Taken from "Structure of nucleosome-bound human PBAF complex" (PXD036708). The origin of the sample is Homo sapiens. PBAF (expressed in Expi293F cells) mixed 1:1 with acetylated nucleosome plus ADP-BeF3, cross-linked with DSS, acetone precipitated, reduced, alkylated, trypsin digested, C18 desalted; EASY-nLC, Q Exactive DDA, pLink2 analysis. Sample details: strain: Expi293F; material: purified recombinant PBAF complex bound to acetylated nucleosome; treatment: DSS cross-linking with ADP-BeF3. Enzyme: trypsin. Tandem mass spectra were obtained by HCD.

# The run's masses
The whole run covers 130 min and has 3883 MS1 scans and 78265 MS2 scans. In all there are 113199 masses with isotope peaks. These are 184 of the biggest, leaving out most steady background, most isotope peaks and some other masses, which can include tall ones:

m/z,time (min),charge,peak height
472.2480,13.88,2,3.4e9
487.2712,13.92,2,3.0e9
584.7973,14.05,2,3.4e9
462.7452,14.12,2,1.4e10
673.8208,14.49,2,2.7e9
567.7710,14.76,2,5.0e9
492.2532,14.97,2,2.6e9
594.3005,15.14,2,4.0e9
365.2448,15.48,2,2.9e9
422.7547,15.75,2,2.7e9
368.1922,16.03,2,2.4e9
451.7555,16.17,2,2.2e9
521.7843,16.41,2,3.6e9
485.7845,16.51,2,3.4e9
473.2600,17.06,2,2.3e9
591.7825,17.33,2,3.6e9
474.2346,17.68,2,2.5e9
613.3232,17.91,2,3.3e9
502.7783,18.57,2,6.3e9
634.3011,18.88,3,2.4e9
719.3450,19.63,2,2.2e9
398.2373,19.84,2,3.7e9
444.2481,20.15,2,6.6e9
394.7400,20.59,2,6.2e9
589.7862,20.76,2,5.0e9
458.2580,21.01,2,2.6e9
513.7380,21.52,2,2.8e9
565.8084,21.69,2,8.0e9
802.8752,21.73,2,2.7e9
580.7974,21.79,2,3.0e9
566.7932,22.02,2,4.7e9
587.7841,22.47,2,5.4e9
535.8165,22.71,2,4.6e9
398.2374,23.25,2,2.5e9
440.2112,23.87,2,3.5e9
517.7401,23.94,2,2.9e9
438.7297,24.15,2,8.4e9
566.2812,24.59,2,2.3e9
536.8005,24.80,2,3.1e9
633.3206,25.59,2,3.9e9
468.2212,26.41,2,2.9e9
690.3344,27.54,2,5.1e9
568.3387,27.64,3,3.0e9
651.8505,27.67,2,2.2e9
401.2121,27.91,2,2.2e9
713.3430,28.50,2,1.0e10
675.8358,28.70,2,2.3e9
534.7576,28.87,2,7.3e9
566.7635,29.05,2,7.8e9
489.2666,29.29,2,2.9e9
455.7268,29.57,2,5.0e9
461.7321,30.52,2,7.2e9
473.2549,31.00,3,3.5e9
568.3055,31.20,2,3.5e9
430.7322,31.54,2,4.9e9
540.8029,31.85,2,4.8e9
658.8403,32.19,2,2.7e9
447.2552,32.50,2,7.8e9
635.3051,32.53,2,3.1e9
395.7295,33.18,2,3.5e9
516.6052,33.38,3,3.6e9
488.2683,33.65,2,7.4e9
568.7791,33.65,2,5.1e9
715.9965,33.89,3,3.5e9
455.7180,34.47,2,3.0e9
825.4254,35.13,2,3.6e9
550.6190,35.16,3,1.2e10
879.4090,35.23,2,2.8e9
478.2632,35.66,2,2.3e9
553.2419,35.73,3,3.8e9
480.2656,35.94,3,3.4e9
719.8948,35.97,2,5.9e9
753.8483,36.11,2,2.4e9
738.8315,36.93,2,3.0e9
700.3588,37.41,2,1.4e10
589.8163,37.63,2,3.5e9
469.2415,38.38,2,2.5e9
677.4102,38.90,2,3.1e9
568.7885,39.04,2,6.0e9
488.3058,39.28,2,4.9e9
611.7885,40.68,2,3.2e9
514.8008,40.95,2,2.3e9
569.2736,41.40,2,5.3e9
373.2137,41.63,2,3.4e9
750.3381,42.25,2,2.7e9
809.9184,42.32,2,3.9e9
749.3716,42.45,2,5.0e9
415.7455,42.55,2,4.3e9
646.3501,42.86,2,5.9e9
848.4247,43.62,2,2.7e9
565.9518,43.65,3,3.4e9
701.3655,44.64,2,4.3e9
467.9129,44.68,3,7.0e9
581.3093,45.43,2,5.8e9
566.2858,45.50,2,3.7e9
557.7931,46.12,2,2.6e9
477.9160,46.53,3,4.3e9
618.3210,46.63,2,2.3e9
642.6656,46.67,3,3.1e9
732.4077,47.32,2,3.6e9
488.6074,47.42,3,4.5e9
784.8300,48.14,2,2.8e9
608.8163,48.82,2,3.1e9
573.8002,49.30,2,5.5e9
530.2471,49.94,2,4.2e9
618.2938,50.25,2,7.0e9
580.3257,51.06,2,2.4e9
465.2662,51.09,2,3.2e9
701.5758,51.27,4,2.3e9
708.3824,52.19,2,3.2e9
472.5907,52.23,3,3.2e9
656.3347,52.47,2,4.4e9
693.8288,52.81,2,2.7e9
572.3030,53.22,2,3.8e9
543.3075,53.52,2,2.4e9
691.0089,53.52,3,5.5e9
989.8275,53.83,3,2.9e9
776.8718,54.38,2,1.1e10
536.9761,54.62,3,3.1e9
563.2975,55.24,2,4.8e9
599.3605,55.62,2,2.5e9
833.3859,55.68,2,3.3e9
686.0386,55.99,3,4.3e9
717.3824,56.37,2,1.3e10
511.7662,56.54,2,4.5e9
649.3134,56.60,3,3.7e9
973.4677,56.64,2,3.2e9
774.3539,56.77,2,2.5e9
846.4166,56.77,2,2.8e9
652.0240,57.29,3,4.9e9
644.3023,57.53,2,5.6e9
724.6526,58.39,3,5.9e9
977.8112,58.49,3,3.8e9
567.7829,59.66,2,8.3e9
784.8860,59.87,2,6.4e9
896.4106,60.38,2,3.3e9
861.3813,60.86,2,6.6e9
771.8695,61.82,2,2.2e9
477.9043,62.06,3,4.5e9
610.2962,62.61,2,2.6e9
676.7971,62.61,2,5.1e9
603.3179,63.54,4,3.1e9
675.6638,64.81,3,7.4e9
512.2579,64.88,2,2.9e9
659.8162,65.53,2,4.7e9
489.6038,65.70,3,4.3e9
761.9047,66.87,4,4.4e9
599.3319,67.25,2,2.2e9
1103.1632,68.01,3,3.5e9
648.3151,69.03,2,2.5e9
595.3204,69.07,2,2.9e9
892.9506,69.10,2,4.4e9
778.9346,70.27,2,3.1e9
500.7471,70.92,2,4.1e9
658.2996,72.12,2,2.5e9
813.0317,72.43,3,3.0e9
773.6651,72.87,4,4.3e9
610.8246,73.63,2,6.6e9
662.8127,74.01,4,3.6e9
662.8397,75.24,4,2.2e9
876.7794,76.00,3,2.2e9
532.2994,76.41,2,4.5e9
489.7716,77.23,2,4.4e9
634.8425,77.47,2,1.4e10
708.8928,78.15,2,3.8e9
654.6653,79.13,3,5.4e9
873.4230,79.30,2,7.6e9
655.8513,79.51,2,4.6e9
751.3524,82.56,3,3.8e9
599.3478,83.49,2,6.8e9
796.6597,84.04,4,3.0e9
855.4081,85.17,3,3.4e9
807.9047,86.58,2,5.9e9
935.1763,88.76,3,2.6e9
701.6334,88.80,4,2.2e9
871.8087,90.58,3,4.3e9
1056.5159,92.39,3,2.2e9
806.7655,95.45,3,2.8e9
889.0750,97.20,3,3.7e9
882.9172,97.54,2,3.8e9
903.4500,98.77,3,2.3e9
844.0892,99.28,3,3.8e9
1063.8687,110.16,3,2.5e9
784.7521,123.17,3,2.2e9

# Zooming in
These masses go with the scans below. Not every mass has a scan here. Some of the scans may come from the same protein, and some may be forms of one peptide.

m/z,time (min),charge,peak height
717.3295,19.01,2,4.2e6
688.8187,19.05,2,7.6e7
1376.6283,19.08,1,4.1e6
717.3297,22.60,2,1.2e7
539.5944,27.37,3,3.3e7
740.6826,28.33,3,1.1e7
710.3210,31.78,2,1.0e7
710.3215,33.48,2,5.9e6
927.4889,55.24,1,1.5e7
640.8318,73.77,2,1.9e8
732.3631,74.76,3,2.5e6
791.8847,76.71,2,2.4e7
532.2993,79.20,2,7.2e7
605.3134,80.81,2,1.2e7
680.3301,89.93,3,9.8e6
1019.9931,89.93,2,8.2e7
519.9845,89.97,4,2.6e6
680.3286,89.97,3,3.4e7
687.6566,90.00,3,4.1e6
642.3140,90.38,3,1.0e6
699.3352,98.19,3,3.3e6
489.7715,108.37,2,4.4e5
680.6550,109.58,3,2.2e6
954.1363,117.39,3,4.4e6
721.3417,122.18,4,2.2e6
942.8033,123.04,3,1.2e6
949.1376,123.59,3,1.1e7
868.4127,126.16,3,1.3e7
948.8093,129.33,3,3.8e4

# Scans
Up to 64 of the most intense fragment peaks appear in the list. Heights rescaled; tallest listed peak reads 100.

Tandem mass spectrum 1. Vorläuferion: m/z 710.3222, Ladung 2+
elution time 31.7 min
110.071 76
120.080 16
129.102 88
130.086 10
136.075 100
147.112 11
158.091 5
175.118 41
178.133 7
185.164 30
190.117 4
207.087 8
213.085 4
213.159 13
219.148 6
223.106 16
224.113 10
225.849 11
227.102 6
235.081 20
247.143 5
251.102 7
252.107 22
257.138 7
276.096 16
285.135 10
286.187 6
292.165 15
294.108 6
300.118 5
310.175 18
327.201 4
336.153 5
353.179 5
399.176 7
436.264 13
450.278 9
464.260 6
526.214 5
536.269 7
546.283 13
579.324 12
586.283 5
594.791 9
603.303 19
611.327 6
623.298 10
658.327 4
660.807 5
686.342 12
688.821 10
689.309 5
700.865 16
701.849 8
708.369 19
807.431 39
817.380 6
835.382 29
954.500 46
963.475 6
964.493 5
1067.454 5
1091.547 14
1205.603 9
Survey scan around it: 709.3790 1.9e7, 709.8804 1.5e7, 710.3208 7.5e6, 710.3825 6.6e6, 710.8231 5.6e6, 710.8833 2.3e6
What each peak is: 147.112 y1; 310.175 y2; 536.269 y4; 623.298 y5; 835.382 y7; 963.475 y8; 294.108 b2; 399.176 b6^2; 129.102 y1-18; 130.086 y1-17; 292.165 y2-18; 276.096 b2-18; 300.118 internal PDS; 526.214 internal PDSPE; 136.075 imm(Y)
Possible identities:
1) [Carbamyl]-SYYKPDSPEYK, 85%
Source protein: Protein polybromo-1 (PBRM1, Q86U86)

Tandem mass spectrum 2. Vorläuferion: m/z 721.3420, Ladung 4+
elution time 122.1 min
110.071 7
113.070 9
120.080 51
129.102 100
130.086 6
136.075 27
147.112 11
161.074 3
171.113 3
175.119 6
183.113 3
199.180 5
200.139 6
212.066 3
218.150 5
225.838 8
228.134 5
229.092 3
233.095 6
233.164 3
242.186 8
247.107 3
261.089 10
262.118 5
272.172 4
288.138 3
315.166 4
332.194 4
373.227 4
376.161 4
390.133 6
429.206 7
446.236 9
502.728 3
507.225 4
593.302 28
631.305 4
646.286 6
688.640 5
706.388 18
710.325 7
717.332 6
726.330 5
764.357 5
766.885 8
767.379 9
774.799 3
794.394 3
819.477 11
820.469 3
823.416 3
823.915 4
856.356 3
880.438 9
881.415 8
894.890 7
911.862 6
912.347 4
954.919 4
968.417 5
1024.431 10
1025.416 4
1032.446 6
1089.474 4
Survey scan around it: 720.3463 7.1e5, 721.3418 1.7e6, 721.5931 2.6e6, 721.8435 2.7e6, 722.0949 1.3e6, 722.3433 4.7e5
What each peak is: 147.112 y1; 218.150 y2; 332.194 y3; 446.236 y4; 593.302 y5; 706.388 y6; 819.477 y7; 710.325 y12^2; 766.885 y13^2; 823.416 y14^2; 880.438 y15^2; 242.186 b2; 373.227 b3; 631.305 b5; 1024.431 b8; 894.890 b15^2; 968.417 b16^2; 1032.446 b17^2; 129.102 y1-18; 130.086 y1-17; 200.139 y2-18; 315.166 y3-17; 429.206 y4-17; 228.134 internal NL; 229.092 internal NN; 233.095 internal ME-28; 261.089 internal ME; 262.118 internal FN; 376.161 internal FNN; 390.133 internal MEE; 120.080 imm(F); 136.075 imm(Y); 823.915 y14^2+i
Possible identities:
1) LKMEEYDDVNLLTADFQLLFNNAK + a calcium ion in place of two protons (+37.947 Da) (site open), 90%
Source protein: Protein polybromo-1 (PBRM1, Q86U86)

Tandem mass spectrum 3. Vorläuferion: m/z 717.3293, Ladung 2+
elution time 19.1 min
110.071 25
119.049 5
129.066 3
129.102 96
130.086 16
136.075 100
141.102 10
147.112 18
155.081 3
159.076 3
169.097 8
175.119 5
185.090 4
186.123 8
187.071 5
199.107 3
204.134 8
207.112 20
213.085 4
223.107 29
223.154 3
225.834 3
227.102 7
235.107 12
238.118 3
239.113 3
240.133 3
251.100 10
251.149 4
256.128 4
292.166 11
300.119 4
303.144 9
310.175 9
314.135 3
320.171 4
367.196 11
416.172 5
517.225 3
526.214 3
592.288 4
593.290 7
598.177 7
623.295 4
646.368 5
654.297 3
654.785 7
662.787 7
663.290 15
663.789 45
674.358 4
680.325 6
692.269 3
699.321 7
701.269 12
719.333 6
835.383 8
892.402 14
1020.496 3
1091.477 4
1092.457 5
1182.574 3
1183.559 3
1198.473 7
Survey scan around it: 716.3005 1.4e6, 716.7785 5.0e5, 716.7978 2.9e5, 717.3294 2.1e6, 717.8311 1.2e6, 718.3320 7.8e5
What each peak is: 147.112 y1; 310.175 y2; 593.290 y4; 680.325 y5; 892.402 y7; 1020.496 y8; 1183.559 y9; 592.288 y9^2; 251.100 b2; 129.102 y1-18; 130.086 y1-17; 292.166 y2-18; 663.290 y5-17; 223.107 a2; 300.119 internal PDS; 136.075 imm(Y)
Possible identities:
1) SYYKPDSPE[Carbamidomethyl]YK, 75%
Source protein: Protein polybromo-1 (PBRM1, Q86U86), if the peptide is right

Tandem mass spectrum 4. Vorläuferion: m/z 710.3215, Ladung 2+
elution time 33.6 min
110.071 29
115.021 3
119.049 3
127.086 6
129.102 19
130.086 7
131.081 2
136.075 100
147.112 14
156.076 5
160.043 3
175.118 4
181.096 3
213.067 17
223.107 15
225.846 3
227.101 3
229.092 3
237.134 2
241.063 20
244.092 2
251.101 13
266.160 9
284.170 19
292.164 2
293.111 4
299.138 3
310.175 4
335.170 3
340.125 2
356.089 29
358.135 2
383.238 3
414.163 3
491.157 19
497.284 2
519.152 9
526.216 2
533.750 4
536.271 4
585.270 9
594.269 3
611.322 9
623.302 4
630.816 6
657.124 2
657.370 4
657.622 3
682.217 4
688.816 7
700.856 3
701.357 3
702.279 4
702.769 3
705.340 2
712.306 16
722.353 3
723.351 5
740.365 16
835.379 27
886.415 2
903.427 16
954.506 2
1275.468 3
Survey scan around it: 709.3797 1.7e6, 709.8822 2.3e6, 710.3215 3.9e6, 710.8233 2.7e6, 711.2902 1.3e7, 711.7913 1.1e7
Same precursor as scan 1, but 2 min later. A modification may sit on another residue here, which would move the fragments between the two sites. Recurring here: scan 1's y1, y2, y4, y5 and y7.
What each peak is: 147.112 y1; 310.175 y2; 536.271 y4; 623.302 y5; 835.379 y7; 251.101 b2; 414.163 b3; 585.270 b4; 129.102 y1-18; 130.086 y1-17; 292.164 y2-18; 223.107 a2; 526.216 internal PDSPE; 136.075 imm(Y)
Possible identities:
1) SYYK[Carbamyl]PDSPEYK, 85%
Source protein: Protein polybromo-1 (PBRM1, Q86U86)

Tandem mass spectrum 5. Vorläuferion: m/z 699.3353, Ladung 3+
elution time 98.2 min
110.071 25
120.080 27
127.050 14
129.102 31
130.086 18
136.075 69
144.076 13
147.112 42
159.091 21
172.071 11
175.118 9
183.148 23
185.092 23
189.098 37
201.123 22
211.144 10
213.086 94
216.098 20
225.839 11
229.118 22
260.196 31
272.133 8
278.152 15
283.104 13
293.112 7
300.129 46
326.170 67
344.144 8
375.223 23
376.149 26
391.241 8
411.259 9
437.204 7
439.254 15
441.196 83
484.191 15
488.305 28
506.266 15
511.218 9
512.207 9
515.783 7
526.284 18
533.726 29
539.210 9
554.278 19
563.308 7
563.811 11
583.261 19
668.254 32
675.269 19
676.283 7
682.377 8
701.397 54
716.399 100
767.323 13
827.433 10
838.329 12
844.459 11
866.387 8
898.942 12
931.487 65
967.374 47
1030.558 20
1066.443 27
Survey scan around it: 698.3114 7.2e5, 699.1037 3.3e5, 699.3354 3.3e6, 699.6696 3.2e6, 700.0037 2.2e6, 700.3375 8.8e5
What each peak is: 147.112 y1; 278.152 y2; 391.241 y3; 506.266 y4; 716.399 y6; 844.459 y7; 931.487 y8; 1030.558 y9; 515.783 y9^2; 898.942 y15^2; 172.071 b1; 300.129 b2; 512.207 b4; 675.269 b5; 838.329 b6; 967.374 b7; 1066.443 b8; 129.102 y1-18; 130.086 y1-17; 827.433 y7-17; 283.104 b2-17; 144.076 a1; 272.133 a2; 326.170 internal PID; 376.149 internal PDY; 439.254 internal PIDL; 539.210 internal PDYY; 668.254 internal PDYYE; 767.323 internal PDYYEV; 136.075 imm(Y)
Possible identities:
1) [Carbamidomethyl]-NQPDYYEVVSQPIDLMK, 70%
Source protein: Protein polybromo-1 (PBRM1, Q86U86), if the peptide is right

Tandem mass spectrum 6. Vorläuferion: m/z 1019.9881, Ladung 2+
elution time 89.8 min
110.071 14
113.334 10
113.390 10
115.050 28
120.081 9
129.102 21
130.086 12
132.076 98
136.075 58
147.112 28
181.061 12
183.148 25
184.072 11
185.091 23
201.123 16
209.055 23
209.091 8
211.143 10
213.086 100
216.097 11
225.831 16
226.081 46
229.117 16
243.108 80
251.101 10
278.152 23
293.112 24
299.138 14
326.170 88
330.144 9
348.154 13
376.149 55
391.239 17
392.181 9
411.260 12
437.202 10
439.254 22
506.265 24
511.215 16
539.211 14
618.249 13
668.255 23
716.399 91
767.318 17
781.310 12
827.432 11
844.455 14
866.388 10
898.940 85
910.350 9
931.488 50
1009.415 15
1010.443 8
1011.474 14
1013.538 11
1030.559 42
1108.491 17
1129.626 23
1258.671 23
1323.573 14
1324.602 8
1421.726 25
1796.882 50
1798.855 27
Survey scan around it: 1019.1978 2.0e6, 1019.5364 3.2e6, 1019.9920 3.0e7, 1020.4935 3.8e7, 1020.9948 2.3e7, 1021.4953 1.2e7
What each peak is: 147.112 y1; 278.152 y2; 391.239 y3; 506.265 y4; 716.399 y6; 844.455 y7; 931.488 y8; 1030.559 y9; 1129.626 y10; 1258.671 y11; 1421.726 y12; 1796.882 y15; 898.940 y15^2; 243.108 b2; 618.249 b5; 781.310 b6; 910.350 b7; 1009.415 b8; 1108.491 b9; 1323.573 b11; 129.102 y1-18; 130.086 y1-17; 827.432 y7-17; 1013.538 y9-17; 226.081 b2-17; 1011.474 precursor-17^2; 183.148 internal PI-28; 185.091 internal PD-28; 201.123 internal EV-28; 211.143 internal PI; 213.086 internal PD; 216.097 internal SQ; 229.117 internal EV; 293.112 internal YE; 326.170 internal PID; 376.149 internal PDY; 392.181 internal YEV; 439.254 internal PIDL; 539.211 internal PDYY; 668.255 internal PDYYE; 767.318 internal PDYYEV; 136.075 imm(Y)
Possible identities:
1) NQPDYYEVVSQPIDLMK, 99%
Source protein: Protein polybromo-1 (PBRM1, Q86U86)

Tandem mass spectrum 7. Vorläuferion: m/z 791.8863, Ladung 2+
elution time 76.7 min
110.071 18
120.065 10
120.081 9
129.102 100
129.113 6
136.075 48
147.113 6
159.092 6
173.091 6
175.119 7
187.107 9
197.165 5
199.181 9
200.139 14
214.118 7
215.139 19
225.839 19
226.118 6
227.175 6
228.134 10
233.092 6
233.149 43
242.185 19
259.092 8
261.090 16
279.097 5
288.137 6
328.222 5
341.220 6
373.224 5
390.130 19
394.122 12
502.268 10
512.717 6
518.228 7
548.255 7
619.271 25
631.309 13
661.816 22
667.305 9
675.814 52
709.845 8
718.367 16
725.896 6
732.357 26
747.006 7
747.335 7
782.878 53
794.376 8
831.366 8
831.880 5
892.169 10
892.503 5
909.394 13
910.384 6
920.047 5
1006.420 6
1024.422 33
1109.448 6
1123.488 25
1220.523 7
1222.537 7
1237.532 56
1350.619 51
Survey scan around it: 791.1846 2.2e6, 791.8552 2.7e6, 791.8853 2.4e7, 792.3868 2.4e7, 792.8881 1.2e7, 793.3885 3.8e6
Relative to scan 2, this peptide measures about 1299.58 Da lighter. Recurring here: that scan's b2, b3, b5 and b8.
What each peak is: 120.065 y1; 233.149 y2; 242.185 b2; 373.224 b3; 502.268 b4; 631.309 b5; 794.376 b6; 909.394 b7; 1024.422 b8; 512.717 b8^2; 1123.488 b9; 1237.532 b10; 619.271 b10^2; 1350.619 b11; 675.814 b11^2; 732.357 b12^2; 215.139 y2-18; 328.222 y3-18; 1006.420 b8-18; 1220.523 b10-17; 667.305 b11-17^2; 782.878 precursor-18^2; 199.181 internal LL-28; 200.139 internal NL-28; 214.118 internal VN; 227.175 internal LL; 228.134 internal NL; 233.092 internal ME-28; 259.092 internal EE; 261.090 internal ME; 279.097 internal YD; 390.130 internal MEE; 394.122 internal YDD; 518.228 internal KMEE; 136.075 imm(Y)
Possible identities:
1) LKMEEYDDVNLLT, 99%
Source protein: Protein polybromo-1 (PBRM1, Q86U86)

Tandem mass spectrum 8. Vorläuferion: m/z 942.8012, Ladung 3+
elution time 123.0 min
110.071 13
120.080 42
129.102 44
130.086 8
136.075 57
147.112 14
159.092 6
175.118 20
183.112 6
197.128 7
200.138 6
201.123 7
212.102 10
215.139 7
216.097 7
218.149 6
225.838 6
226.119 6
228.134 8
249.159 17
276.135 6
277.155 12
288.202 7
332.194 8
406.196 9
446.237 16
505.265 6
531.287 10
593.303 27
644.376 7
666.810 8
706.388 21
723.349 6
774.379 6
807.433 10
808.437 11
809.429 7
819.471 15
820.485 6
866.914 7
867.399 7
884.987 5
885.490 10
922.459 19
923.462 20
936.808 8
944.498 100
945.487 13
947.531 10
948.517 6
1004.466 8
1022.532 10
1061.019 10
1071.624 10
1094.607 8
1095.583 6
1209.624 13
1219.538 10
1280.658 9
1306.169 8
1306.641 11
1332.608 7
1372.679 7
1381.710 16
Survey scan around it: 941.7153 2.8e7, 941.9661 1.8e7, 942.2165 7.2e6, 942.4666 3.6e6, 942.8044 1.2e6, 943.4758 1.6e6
What each peak is: 147.112 y1; 218.149 y2; 332.194 y3; 446.237 y4; 593.303 y5; 706.388 y6; 819.471 y7; 947.531 y8; 1094.607 y9; 1209.624 y10; 1280.658 y11; 1381.710 y12; 1219.538 b10; 1332.608 b11; 666.810 b11^2; 723.349 b12^2; 866.914 b15^2; 1004.466 b17^2; 1061.019 b18^2; 129.102 y1-18; 130.086 y1-17; 200.138 y2-18; 201.123 y2-17; 936.808 precursor-18^3; 197.128 internal LT-18; 215.139 internal LT; 228.134 internal NL; 276.135 internal FQ; 120.080 imm(F); 136.075 imm(Y)
Possible identities:
1) LKMEEYDD[Dehydrated]VNLLTADFQLLFNNAK, 30%
2) LKMEEYD[Dehydrated]DVNLLTADFQLLFNNAK, 30%
3) LKME[Dehydrated]EYDDVNLLTADFQLLFNNAK, 15%
4) LKMEE[Dehydrated]YDDVNLLTADFQLLFNNAK, 15%
The doubt is over which residue is modified.
Source protein: Protein polybromo-1 (PBRM1, Q86U86)

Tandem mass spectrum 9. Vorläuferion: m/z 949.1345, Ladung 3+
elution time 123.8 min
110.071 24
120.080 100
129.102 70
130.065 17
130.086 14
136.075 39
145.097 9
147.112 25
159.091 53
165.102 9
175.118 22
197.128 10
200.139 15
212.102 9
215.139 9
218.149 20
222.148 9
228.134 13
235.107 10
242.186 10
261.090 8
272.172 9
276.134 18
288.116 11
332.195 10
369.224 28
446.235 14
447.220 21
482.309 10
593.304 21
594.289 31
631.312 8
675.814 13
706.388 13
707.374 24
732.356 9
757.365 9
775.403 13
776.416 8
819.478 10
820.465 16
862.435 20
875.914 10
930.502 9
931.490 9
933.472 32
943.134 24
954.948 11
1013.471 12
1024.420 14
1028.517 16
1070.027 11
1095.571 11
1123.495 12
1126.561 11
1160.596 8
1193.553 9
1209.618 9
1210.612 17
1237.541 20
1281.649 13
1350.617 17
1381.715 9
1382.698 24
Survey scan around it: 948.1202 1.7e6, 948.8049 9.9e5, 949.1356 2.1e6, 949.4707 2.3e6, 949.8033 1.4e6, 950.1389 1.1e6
Against scan 2, this peptide measures about 36.96 Da lighter. Shared peaks include scan 2's b2, b5, b8, y1, y2 and y3.
What each peak is: 147.112 y1; 218.149 y2; 332.195 y3; 447.220 y4; 594.289 y5; 707.374 y6; 820.465 y7; 1095.571 y9; 1210.612 y10; 1281.649 y11; 1382.698 y12; 242.186 b2; 631.312 b5; 1024.420 b8; 1123.495 b9; 1237.541 b10; 1350.617 b11; 675.814 b11^2; 732.356 b12^2; 875.914 b15^2; 1013.471 b17^2; 1070.027 b18^2; 1126.561 b19^2; 129.102 y1-18; 130.086 y1-17; 200.139 y2-18; 931.490 y8-17; 943.134 precursor-18^3; 197.128 internal LT-18; 215.139 internal LT; 228.134 internal NL; 261.090 internal ME; 276.134 internal FQ; 288.116 internal TAD; 120.080 imm(F); 136.075 imm(Y)
Possible identities:
1) LKMEEYDDVNLLTADFQLLFN[Deamidated]NAK, 75%
2) LKMEEYDDVNLLTADFQLLFNN[Deamidated]AK, 20%
The doubt is over which residue is modified.
Source protein: Protein polybromo-1 (PBRM1, Q86U86)

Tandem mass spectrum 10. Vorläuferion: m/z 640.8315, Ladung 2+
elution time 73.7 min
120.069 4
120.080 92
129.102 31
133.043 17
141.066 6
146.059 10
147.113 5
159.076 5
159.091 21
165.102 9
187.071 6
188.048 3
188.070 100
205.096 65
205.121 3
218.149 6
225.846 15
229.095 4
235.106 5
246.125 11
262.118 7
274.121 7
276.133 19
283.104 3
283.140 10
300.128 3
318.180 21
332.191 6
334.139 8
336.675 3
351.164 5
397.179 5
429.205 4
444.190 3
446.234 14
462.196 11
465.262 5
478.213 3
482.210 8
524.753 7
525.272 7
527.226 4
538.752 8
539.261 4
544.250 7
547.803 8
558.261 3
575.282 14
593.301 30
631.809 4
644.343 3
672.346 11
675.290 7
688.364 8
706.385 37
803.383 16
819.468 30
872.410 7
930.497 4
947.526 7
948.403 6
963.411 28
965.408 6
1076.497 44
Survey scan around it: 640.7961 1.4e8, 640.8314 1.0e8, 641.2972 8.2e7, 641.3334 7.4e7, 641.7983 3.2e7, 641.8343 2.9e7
Compared with scan 2, this peptide measures about 1601.69 Da lighter. The peaks in common include scan 2's y1, y2, y3, y4, y5, y6 and y7.
What each peak is: 147.113 y1; 218.149 y2; 332.191 y3; 446.234 y4; 593.301 y5; 706.385 y6; 819.468 y7; 947.526 y8; 547.803 y9^2; 187.071 b2; 334.139 b3; 462.196 b4; 575.282 b5; 688.364 b6; 129.102 y1-18; 429.205 y4-17; 930.497 y8-17; 444.190 b4-18; 558.261 b5-17; 159.076 a2; 300.128 internal NNA; 120.080 imm(F)
Possible identities:
1) ADFQLLFNNAK, 99%
Source protein: Protein polybromo-1 (PBRM1, Q86U86)

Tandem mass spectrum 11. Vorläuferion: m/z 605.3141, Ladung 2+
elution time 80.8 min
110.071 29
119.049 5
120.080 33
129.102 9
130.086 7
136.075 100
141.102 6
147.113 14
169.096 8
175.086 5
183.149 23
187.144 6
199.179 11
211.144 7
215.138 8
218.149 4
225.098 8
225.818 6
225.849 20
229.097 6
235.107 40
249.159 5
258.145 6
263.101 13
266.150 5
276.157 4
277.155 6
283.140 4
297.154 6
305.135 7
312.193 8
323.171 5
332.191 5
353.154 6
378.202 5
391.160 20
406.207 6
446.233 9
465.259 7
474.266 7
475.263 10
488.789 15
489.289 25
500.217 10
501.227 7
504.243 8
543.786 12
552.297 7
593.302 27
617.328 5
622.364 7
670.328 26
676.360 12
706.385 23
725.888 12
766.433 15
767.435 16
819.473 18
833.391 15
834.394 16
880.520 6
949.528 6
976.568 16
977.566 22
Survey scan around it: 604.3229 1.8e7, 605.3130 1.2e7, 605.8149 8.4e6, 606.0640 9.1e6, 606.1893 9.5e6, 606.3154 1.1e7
Compared with scan 10, this peptide measures about 71.03 Da lighter. Shared peaks include that scan's y1, y2, y3, y4, y5, y6 and y7. Moved by the same mass: that scan's b3 to 263.101 (b2 here), b4 to 391.160 (b3 here), b5 to 504.243 (b4 here), b6 to 617.328 (b5 here).
What each peak is: 147.113 y1; 218.149 y2; 332.191 y3; 446.233 y4; 593.302 y5; 297.154 y5^2; 706.385 y6; 819.473 y7; 474.266 y8^2; 263.101 b2; 391.160 b3; 504.243 b4; 617.328 b5; 129.102 y1-18; 130.086 y1-17; 235.107 a2; 120.080 imm(F)
Possible identities:
1) DFQLLFNNAK, 99%
Source protein: Protein polybromo-1 (PBRM1, Q86U86)

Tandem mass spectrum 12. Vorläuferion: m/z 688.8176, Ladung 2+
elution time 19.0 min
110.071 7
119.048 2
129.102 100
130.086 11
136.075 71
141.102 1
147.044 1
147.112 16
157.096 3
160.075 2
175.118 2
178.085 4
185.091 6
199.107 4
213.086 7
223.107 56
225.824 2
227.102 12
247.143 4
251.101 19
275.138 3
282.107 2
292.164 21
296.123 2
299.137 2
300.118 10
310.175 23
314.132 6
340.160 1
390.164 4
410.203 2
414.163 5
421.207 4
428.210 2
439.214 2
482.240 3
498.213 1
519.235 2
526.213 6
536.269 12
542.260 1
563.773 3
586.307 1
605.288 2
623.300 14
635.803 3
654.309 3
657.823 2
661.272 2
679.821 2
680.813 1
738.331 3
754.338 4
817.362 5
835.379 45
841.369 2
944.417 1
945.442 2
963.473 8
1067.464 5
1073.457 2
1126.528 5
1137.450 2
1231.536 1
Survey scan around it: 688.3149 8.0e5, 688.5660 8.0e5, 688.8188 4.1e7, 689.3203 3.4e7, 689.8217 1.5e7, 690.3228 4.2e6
Compared with scan 4, this peptide measures about 43.01 Da lighter. The peaks in common include scan 4's b2, b3, y1, y2, y4, y5 and y7. Shifted by that mass: that scan's b4 to 542.260.
What each peak is: 147.112 y1; 310.175 y2; 439.214 y3; 536.269 y4; 623.300 y5; 738.331 y6; 835.379 y7; 963.473 y8; 482.240 y8^2; 1126.528 y9; 563.773 y9^2; 251.101 b2; 414.163 b3; 542.260 b4; 754.338 b6; 841.369 b7; 1067.464 b9; 129.102 y1-18; 130.086 y1-17; 292.164 y2-18; 421.207 y3-18; 605.288 y5-18; 817.362 y7-18; 223.107 a2; 157.096 internal SP-28; 185.091 internal SP; 199.107 internal PE-28; 213.086 internal PD; 227.102 internal PE; 282.107 internal PDS-18; 296.123 internal SPE-18; 300.118 internal PDS; 314.132 internal SPE; 390.164 internal PEY; 428.210 internal KPDS; 526.213 internal PDSPE; 136.075 imm(Y)
Possible identities:
1) SYYKPDSPEYK, 99%
Source protein: Protein polybromo-1 (PBRM1, Q86U86)

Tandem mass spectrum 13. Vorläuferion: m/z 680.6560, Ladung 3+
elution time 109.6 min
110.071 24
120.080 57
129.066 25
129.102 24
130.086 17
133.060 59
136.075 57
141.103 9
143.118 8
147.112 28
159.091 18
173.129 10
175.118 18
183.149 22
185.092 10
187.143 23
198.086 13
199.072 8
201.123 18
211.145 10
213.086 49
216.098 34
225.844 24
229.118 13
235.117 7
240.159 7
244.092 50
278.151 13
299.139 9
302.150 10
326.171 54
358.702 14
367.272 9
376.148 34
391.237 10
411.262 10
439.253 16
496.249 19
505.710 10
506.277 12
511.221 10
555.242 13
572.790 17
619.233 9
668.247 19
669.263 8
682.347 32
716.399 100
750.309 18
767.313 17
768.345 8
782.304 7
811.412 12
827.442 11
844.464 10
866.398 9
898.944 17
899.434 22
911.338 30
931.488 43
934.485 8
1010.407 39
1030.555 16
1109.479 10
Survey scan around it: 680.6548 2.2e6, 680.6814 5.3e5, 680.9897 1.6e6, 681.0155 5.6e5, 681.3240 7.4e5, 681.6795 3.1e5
Against scan 6, the neutral mass is about 0.98 Da heavier. The peaks in common include scan 6's y1, y2, y3, y6, y7, y8, y9 and y15^2. Moved by the same mass: that scan's b2 to 244.092, b5 to 619.233, b6 to 782.304, b7 to 911.338, b8 to 1010.407.
What each peak is: 147.112 y1; 278.151 y2; 391.237 y3; 716.399 y6; 358.702 y6^2; 844.464 y7; 931.488 y8; 1030.555 y9; 898.944 y15^2; 244.092 b2; 619.233 b5; 782.304 b6; 911.338 b7; 1010.407 b8; 1109.479 b9; 129.102 y1-18; 130.086 y1-17; 216.098 a2; 326.171 internal PID; 376.148 internal PDY; 439.253 internal PIDL; 555.242 internal YYEV; 136.075 imm(Y)
Possible identities:
1) N[Deamidated]QPDYYEVVSQPIDLMK, 90%
2) NQ[Deamidated]PDYYEVVSQPIDLMK, 10%
The doubt is over which residue is modified.
Source protein: Protein polybromo-1 (PBRM1, Q86U86)

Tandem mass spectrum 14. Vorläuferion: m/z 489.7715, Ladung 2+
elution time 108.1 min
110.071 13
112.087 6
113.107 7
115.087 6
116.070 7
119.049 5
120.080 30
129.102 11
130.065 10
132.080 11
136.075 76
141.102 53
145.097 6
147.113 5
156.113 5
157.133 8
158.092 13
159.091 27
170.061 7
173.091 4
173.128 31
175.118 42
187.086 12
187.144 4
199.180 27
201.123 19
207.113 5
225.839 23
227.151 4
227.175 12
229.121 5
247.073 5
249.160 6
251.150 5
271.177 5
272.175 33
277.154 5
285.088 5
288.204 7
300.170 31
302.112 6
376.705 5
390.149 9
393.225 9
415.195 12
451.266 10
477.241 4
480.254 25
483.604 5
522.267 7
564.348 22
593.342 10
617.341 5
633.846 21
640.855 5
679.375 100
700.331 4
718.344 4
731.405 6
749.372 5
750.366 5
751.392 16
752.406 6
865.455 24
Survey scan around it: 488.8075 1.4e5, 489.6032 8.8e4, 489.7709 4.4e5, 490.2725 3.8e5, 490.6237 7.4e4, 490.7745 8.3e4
What each peak is: 175.118 y1; 288.204 y2; 451.266 y3; 564.348 y4; 679.375 y5; 865.455 y6; 300.170 b2; 415.195 b3; 158.092 y1-17; 271.177 y2-17; 272.175 a2; 249.160 internal LY-28; 277.154 internal LY; 302.112 internal WD; 112.087 imm(R-17); 136.075 imm(Y); 159.091 imm(W)
Possible identities:
1) LWDLYLR, 99%
Source protein: Protein polybromo-1 (PBRM1, Q86U86)

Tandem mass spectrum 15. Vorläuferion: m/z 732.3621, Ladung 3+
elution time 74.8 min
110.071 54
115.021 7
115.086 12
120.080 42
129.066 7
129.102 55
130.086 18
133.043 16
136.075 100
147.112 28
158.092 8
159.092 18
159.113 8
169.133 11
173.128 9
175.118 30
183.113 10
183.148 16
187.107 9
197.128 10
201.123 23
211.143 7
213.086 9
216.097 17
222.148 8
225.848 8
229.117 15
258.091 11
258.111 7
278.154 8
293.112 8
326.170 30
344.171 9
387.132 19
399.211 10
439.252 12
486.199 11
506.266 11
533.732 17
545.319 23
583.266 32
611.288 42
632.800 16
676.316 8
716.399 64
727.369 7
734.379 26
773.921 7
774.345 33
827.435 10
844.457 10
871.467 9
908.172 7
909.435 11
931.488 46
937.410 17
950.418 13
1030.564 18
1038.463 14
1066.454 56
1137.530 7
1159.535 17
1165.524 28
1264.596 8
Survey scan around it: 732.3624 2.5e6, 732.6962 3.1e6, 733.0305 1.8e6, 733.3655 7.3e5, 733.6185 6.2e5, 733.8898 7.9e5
Against scan 6, the neutral mass is about 156.10 Da heavier. Shared peaks include scan 6's y1, y2, y4, y6, y7, y8 and y9. Moved by the same mass: scan 6's b2 to 399.211 (b3 here), b5 to 774.345 (b6 here), b6 to 937.410 (b7 here), b7 to 1066.454 (b8 here), b8 to 1165.524 (b9 here).
What each peak is: 147.112 y1; 278.154 y2; 506.266 y4; 716.399 y6; 844.457 y7; 931.488 y8; 1030.564 y9; 399.211 b3; 611.288 b5; 774.345 b6; 937.410 b7; 1066.454 b8; 533.732 b8^2; 1165.524 b9; 583.266 b9^2; 1264.596 b10; 632.800 b10^2; 676.316 b11^2; 129.102 y1-18; 130.086 y1-17; 827.435 y7-17; 1038.463 a8; 1137.530 a9; 159.113 internal VS-28; 183.148 internal PI-28; 187.107 internal VS; 201.123 internal EV-28; 211.143 internal PI; 213.086 internal PD; 216.097 internal SQ; 229.117 internal EV; 293.112 internal YE; 326.170 internal PID; 439.252 internal PIDL; 136.075 imm(Y)
Possible identities:
1) RNQPDYYEVVSQPIDLMK, 99%
Source protein: Protein polybromo-1 (PBRM1, Q86U86)

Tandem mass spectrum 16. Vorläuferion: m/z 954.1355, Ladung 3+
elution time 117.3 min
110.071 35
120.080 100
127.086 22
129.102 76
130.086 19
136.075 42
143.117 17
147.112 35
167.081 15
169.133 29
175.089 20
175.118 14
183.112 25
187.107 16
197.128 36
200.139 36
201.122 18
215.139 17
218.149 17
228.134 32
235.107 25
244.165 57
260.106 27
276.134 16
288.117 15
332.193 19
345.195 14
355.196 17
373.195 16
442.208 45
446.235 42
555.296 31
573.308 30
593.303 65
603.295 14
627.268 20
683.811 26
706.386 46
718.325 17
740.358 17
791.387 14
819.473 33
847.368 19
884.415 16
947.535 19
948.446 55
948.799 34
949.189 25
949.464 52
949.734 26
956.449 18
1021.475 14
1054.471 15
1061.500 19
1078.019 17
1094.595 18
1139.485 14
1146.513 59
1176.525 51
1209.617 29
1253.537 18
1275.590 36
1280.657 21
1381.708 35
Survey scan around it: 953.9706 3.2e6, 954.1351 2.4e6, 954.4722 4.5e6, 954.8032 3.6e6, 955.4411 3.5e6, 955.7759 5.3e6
Relative to scan 2, this peptide measures about 21.95 Da lighter. Shared peaks include scan 2's y1, y2, y3, y4, y5, y6 and y7. Shifted by that mass, divided by the ion's charge: scan 2's b17^2 to 1021.475.
What each peak is: 147.112 y1; 218.149 y2; 332.193 y3; 446.235 y4; 593.303 y5; 706.386 y6; 819.473 y7; 947.535 y8; 1094.595 y9; 1209.617 y10; 1280.657 y11; 1381.708 y12; 1139.485 b9; 1253.537 b10; 627.268 b10^2; 683.811 b11^2; 740.358 b12^2; 1021.475 b17^2; 1078.019 b18^2; 129.102 y1-18; 130.086 y1-17; 200.139 y2-18; 201.122 y2-17; 197.128 internal LT-18; 215.139 internal LT; 228.134 internal NL; 276.134 internal FQ; 288.117 internal TAD; 120.080 imm(F); 136.075 imm(Y)
Possible identities:
1) LKM[Oxidation]EEYDDVNLLTADFQLLFNNAK, 99%
Source protein: Protein polybromo-1 (PBRM1, Q86U86)

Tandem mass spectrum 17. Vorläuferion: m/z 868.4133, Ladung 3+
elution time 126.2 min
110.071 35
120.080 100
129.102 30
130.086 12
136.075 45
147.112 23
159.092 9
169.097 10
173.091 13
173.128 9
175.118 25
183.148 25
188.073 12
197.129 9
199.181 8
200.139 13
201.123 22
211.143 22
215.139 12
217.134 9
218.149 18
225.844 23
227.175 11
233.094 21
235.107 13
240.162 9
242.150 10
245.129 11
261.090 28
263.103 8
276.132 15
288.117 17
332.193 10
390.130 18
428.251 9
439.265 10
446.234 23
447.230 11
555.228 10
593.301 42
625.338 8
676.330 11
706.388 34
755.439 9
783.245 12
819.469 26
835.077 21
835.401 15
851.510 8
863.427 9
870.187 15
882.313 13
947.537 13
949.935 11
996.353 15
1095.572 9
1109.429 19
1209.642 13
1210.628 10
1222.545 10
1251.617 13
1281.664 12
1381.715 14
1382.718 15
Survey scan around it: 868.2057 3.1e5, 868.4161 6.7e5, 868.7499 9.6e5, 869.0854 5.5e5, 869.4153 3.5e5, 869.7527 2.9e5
Against scan 10, this peptide measures about 1322.57 Da heavier. The peaks in common include that scan's y1, y2, y3, y4, y5, y6, y7 and y8.
What each peak is: 147.112 y1; 218.149 y2; 332.193 y3; 446.234 y4; 593.301 y5; 706.388 y6; 819.469 y7; 947.537 y8; 1209.642 y10; 1381.715 y12; 261.090 b2; 390.130 b3; 783.245 b6; 882.313 b7; 996.353 b8; 1109.429 b9; 1222.545 b10; 129.102 y1-18; 130.086 y1-17; 200.139 y2-18; 201.123 y2-17; 233.094 a2; 173.091 internal TA; 197.129 internal LT-18; 199.181 internal LL-28; 215.139 internal LT; 227.175 internal LL; 235.107 internal DF-28; 242.150 internal QL; 263.103 internal DF; 276.132 internal FQ; 288.117 internal TAD; 120.080 imm(F); 136.075 imm(Y); 1382.718 y12+i
Possible identities:
1) MEEYDDVNLLTADFQLLFNNAK, 99%
Source protein: Protein polybromo-1 (PBRM1, Q86U86)

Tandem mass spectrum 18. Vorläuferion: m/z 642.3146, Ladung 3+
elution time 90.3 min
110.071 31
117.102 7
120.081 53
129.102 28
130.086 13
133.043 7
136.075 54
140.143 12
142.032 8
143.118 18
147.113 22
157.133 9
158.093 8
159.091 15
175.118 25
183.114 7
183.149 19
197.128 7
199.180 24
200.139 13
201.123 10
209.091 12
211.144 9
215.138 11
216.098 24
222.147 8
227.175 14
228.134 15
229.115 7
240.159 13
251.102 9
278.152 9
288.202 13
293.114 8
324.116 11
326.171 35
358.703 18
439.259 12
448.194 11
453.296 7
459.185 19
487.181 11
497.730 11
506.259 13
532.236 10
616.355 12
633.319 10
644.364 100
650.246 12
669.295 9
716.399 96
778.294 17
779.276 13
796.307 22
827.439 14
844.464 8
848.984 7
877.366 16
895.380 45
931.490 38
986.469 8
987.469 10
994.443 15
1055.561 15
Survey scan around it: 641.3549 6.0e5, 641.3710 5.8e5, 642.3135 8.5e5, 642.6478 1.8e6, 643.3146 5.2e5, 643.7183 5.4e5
Compared with scan 6, the neutral mass is about 114.04 Da lighter. Shared peaks include that scan's y1, y2, y4, y6, y7 and y8. Moved by the same mass: scan 6's b7 to 796.307 (b6 here), b8 to 895.380 (b7 here), b9 to 994.443 (b8 here).
What each peak is: 147.113 y1; 278.152 y2; 506.259 y4; 716.399 y6; 358.703 y6^2; 844.464 y7; 931.490 y8; 796.307 b6; 895.380 b7; 994.443 b8; 129.102 y1-18; 130.086 y1-17; 827.439 y7-17; 209.091 b2-17; 324.116 b3-17; 487.181 b4-17; 650.246 b5-17; 778.294 b6-18; 779.276 b6-17; 877.366 b7-18; 326.171 internal PID; 136.075 imm(Y)
Possible identities:
1) QPDYYEVVSQPIDLMK, 99%
Source protein: Protein polybromo-1 (PBRM1, Q86U86)

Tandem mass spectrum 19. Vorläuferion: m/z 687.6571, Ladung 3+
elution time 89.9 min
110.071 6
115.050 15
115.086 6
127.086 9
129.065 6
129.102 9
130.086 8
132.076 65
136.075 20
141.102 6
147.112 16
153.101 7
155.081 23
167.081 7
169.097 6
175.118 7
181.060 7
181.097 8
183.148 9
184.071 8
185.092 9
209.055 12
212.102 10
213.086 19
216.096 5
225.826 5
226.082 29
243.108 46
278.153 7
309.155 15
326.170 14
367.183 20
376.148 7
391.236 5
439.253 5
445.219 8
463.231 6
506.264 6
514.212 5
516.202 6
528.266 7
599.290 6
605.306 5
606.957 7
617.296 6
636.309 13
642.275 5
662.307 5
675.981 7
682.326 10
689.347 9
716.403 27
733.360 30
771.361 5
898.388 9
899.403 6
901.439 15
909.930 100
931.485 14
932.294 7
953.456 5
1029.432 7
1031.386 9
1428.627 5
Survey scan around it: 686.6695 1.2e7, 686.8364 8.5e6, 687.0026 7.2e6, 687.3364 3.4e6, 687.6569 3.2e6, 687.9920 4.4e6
What each peak is: 147.112 y1; 278.153 y2; 391.236 y3; 506.264 y4; 716.403 y6; 931.485 y8; 909.930 y15^2; 606.957 y15^3; 243.108 b2; 129.102 y1-18; 130.086 y1-17; 226.082 b2-17; 326.170 internal PID; 376.148 internal PDY; 439.253 internal PIDL; 136.075 imm(Y)
Possible identities:
1) NQPDYYEVVSQPIDLMK with a sodium ion in place of a proton (+21.982 Da) (unlocalised), 40%
Source protein: Protein polybromo-1 (PBRM1, Q86U86), if the peptide is right

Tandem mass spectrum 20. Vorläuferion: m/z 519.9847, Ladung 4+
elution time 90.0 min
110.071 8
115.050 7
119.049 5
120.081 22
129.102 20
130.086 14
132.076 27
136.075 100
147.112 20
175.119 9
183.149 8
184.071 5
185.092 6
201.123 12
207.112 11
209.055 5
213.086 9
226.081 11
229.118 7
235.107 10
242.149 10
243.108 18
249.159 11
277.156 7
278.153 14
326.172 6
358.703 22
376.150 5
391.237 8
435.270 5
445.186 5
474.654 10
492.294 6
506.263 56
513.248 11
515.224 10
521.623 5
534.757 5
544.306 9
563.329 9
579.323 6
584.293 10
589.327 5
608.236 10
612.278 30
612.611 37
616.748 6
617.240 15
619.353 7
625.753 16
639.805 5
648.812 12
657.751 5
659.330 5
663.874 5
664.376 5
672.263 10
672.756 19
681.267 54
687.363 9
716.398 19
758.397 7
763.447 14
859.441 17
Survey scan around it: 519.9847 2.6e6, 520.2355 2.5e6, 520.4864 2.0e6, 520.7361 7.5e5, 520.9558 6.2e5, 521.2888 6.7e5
What each peak is: none
Possible identities: no reliable match

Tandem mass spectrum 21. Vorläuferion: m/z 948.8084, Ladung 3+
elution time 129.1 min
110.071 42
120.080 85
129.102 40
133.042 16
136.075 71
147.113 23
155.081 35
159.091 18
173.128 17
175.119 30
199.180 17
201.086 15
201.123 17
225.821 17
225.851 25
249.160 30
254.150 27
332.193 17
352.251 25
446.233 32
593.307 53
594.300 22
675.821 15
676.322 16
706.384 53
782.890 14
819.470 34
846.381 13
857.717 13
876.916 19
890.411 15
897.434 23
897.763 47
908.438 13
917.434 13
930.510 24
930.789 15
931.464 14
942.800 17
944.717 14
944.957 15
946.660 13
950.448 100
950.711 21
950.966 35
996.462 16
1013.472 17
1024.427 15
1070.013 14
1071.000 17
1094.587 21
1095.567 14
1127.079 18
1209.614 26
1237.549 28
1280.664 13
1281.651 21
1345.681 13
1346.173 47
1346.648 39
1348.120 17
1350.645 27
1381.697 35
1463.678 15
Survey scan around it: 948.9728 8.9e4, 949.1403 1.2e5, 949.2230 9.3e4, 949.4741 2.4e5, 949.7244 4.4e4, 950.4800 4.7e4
Compared with scan 16, this peptide measures about 15.98 Da lighter. Recurring here: scan 16's y4, y5, y6, y7, y9, y10, y11 and y12. Moved by the same mass, divided by the ion's charge: that scan's b10 to 1237.549, b11^2 to 675.821, b17^2 to 1013.472, b18^2 to 1070.013.
What each peak is: 147.113 y1; 332.193 y3; 446.233 y4; 593.307 y5; 706.384 y6; 819.470 y7; 1094.587 y9; 1209.614 y10; 1280.664 y11; 1381.697 y12; 1024.427 b8; 1237.549 b10; 1350.645 b11; 675.821 b11^2; 782.890 b13^2; 1013.472 b17^2; 1070.013 b18^2; 129.102 y1-18; 201.123 y2-17; 930.510 y8-17; 942.800 precursor-18^3; 120.080 imm(F); 136.075 imm(Y); 676.322 b11^2+i
Possible identities:
1) LKMEEYDDVNLLTADFQLLFNNAK, 99%
Source protein: Protein polybromo-1 (PBRM1, Q86U86)

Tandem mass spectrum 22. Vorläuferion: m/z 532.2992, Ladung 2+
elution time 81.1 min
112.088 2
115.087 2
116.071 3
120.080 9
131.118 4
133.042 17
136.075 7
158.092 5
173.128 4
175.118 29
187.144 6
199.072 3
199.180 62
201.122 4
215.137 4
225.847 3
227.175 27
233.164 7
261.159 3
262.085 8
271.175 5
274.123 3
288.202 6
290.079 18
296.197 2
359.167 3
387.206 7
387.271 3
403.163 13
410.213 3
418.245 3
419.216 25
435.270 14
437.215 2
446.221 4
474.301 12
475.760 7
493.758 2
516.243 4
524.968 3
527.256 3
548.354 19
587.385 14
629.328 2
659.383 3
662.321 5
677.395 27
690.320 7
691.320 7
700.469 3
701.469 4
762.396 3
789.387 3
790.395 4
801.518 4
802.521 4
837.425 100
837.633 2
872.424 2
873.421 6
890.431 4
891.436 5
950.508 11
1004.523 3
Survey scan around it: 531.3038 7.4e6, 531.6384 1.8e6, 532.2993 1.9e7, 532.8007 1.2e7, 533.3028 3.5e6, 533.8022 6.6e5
What each peak is: 175.118 y1; 288.202 y2; 435.270 y3; 548.354 y4; 677.395 y5; 837.425 y6; 419.216 y6^2; 950.508 y7; 475.760 y7^2; 227.175 b2; 387.206 b3; 516.243 b4; 629.328 b5; 158.092 y1-17; 271.175 y2-17; 418.245 y3-17; 659.383 y5-18; 410.213 y6-18^2; 199.180 a2; 233.164 internal LF-28; 261.159 internal LF; 262.085 internal C[Carbamidomethyl]E-28; 274.123 internal LC[Carbamidomethyl]; 290.079 internal C[Carbamidomethyl]E; 403.163 internal LC[Carbamidomethyl]E; 112.088 imm(R-17); 120.080 imm(F); 133.042 imm(C(cam))
Possible identities:
1) LLC[Carbamidomethyl]ELFIR, 99%
Source protein: Protein polybromo-1 (PBRM1, Q86U86)

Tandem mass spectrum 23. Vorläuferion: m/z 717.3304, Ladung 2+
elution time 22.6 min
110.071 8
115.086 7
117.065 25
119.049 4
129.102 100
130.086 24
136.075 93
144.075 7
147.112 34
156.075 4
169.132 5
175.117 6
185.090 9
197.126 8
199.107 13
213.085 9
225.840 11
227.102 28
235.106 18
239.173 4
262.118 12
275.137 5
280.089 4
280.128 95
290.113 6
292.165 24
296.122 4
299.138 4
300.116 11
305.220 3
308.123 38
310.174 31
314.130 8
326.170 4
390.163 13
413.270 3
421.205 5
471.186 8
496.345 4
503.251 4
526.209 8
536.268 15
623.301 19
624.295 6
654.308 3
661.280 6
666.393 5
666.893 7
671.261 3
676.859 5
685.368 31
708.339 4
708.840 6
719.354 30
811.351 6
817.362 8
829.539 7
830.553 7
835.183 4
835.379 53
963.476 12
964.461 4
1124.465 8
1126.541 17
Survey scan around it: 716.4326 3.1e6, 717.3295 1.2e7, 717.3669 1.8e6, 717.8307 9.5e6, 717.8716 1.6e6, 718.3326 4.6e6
Against scan 12, the neutral mass is about 57.03 Da heavier. Shared peaks include that scan's y1, y2, y4, y5, y7, y8 and y9. Shifted by that mass: scan 12's b2 to 308.123, b3 to 471.186, b6 to 811.351.
What each peak is: 147.112 y1; 310.174 y2; 536.268 y4; 623.301 y5; 835.379 y7; 963.476 y8; 1126.541 y9; 308.123 b2; 471.186 b3; 811.351 b6; 129.102 y1-18; 130.086 y1-17; 292.165 y2-18; 421.205 y3-18; 817.362 y7-18; 290.113 b2-18; 117.065 a1; 280.128 a2; 185.090 internal SP; 199.107 internal PE-28; 213.085 internal PD; 227.102 internal PE; 300.116 internal PDS; 390.163 internal PEY; 526.209 internal PDSPE; 136.075 imm(Y)
Possible identities:
1) [Carbamidomethyl]-SYYKPDSPEYK, 75%
Source protein: Protein polybromo-1 (PBRM1, Q86U86), if the peptide is right

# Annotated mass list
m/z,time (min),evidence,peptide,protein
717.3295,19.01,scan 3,SYYKPDSPE[Carbamidomethyl]YK (uncertain),"PBRM1, if the peptide is right"
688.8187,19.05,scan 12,SYYKPDSPEYK,PBRM1
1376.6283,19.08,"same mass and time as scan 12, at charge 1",SYYKPDSPEYK,PBRM1
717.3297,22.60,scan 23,[Carbamidomethyl]-SYYKPDSPEYK (uncertain),"PBRM1, if the peptide is right"
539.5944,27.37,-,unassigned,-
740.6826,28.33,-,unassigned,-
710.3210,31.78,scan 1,[Carbamyl]-SYYKPDSPEYK,PBRM1
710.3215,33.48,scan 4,SYYK[Carbamyl]PDSPEYK,PBRM1
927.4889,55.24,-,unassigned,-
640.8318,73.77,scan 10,ADFQLLFNNAK,PBRM1
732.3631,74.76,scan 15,RNQPDYYEVVSQPIDLMK,PBRM1
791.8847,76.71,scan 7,LKMEEYDDVNLLT,PBRM1
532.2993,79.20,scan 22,LLC[Carbamidomethyl]ELFIR,PBRM1
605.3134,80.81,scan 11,DFQLLFNNAK,PBRM1
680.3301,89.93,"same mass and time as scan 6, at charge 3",NQPDYYEVVSQPIDLMK,PBRM1
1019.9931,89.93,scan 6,NQPDYYEVVSQPIDLMK,PBRM1
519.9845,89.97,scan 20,unassigned,-
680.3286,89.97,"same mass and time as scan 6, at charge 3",NQPDYYEVVSQPIDLMK,PBRM1
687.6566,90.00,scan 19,NQPDYYEVVSQPIDLMK + a sodium ion in place of a proton (+21.982 Da) (site open) (only a guess),"PBRM1, if the peptide is right"
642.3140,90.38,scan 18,QPDYYEVVSQPIDLMK,PBRM1
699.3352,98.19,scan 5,[Carbamidomethyl]-NQPDYYEVVSQPIDLMK (uncertain),"PBRM1, if the peptide is right"
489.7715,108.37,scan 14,LWDLYLR,PBRM1
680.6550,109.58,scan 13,N[Deamidated]QPDYYEVVSQPIDLMK (site uncertain),PBRM1
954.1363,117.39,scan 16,LKM[Oxidation]EEYDDVNLLTADFQLLFNNAK,PBRM1
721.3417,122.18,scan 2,"LKMEEYDDVNLLTADFQLLFNNAK and a calcium ion in place of two protons (+37.947 Da), position not fixed by the fragments",PBRM1
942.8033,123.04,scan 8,LKMEEYDD[Dehydrated]VNLLTADFQLLFNNAK (site uncertain),PBRM1
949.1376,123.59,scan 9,LKMEEYDDVNLLTADFQLLFN[Deamidated]NAK (site uncertain),PBRM1
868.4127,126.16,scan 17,MEEYDDVNLLTADFQLLFNNAK,PBRM1
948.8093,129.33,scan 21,LKMEEYDDVNLLTADFQLLFNNAK,PBRM1

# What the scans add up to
- Scans 1, 2, 4, 6, 7, 8, 9, 10, 11, 12, 13, 14, 15, 16, 17, 18, 21 and 22: 11 peptides of Protein polybromo-1 (PBRM1, Q86U86). These scans cover residues 67-74, 79-96, 101-135 and 140-146 of its 1689 residues. Scans 3, 5, 19 and 23 may belong here too.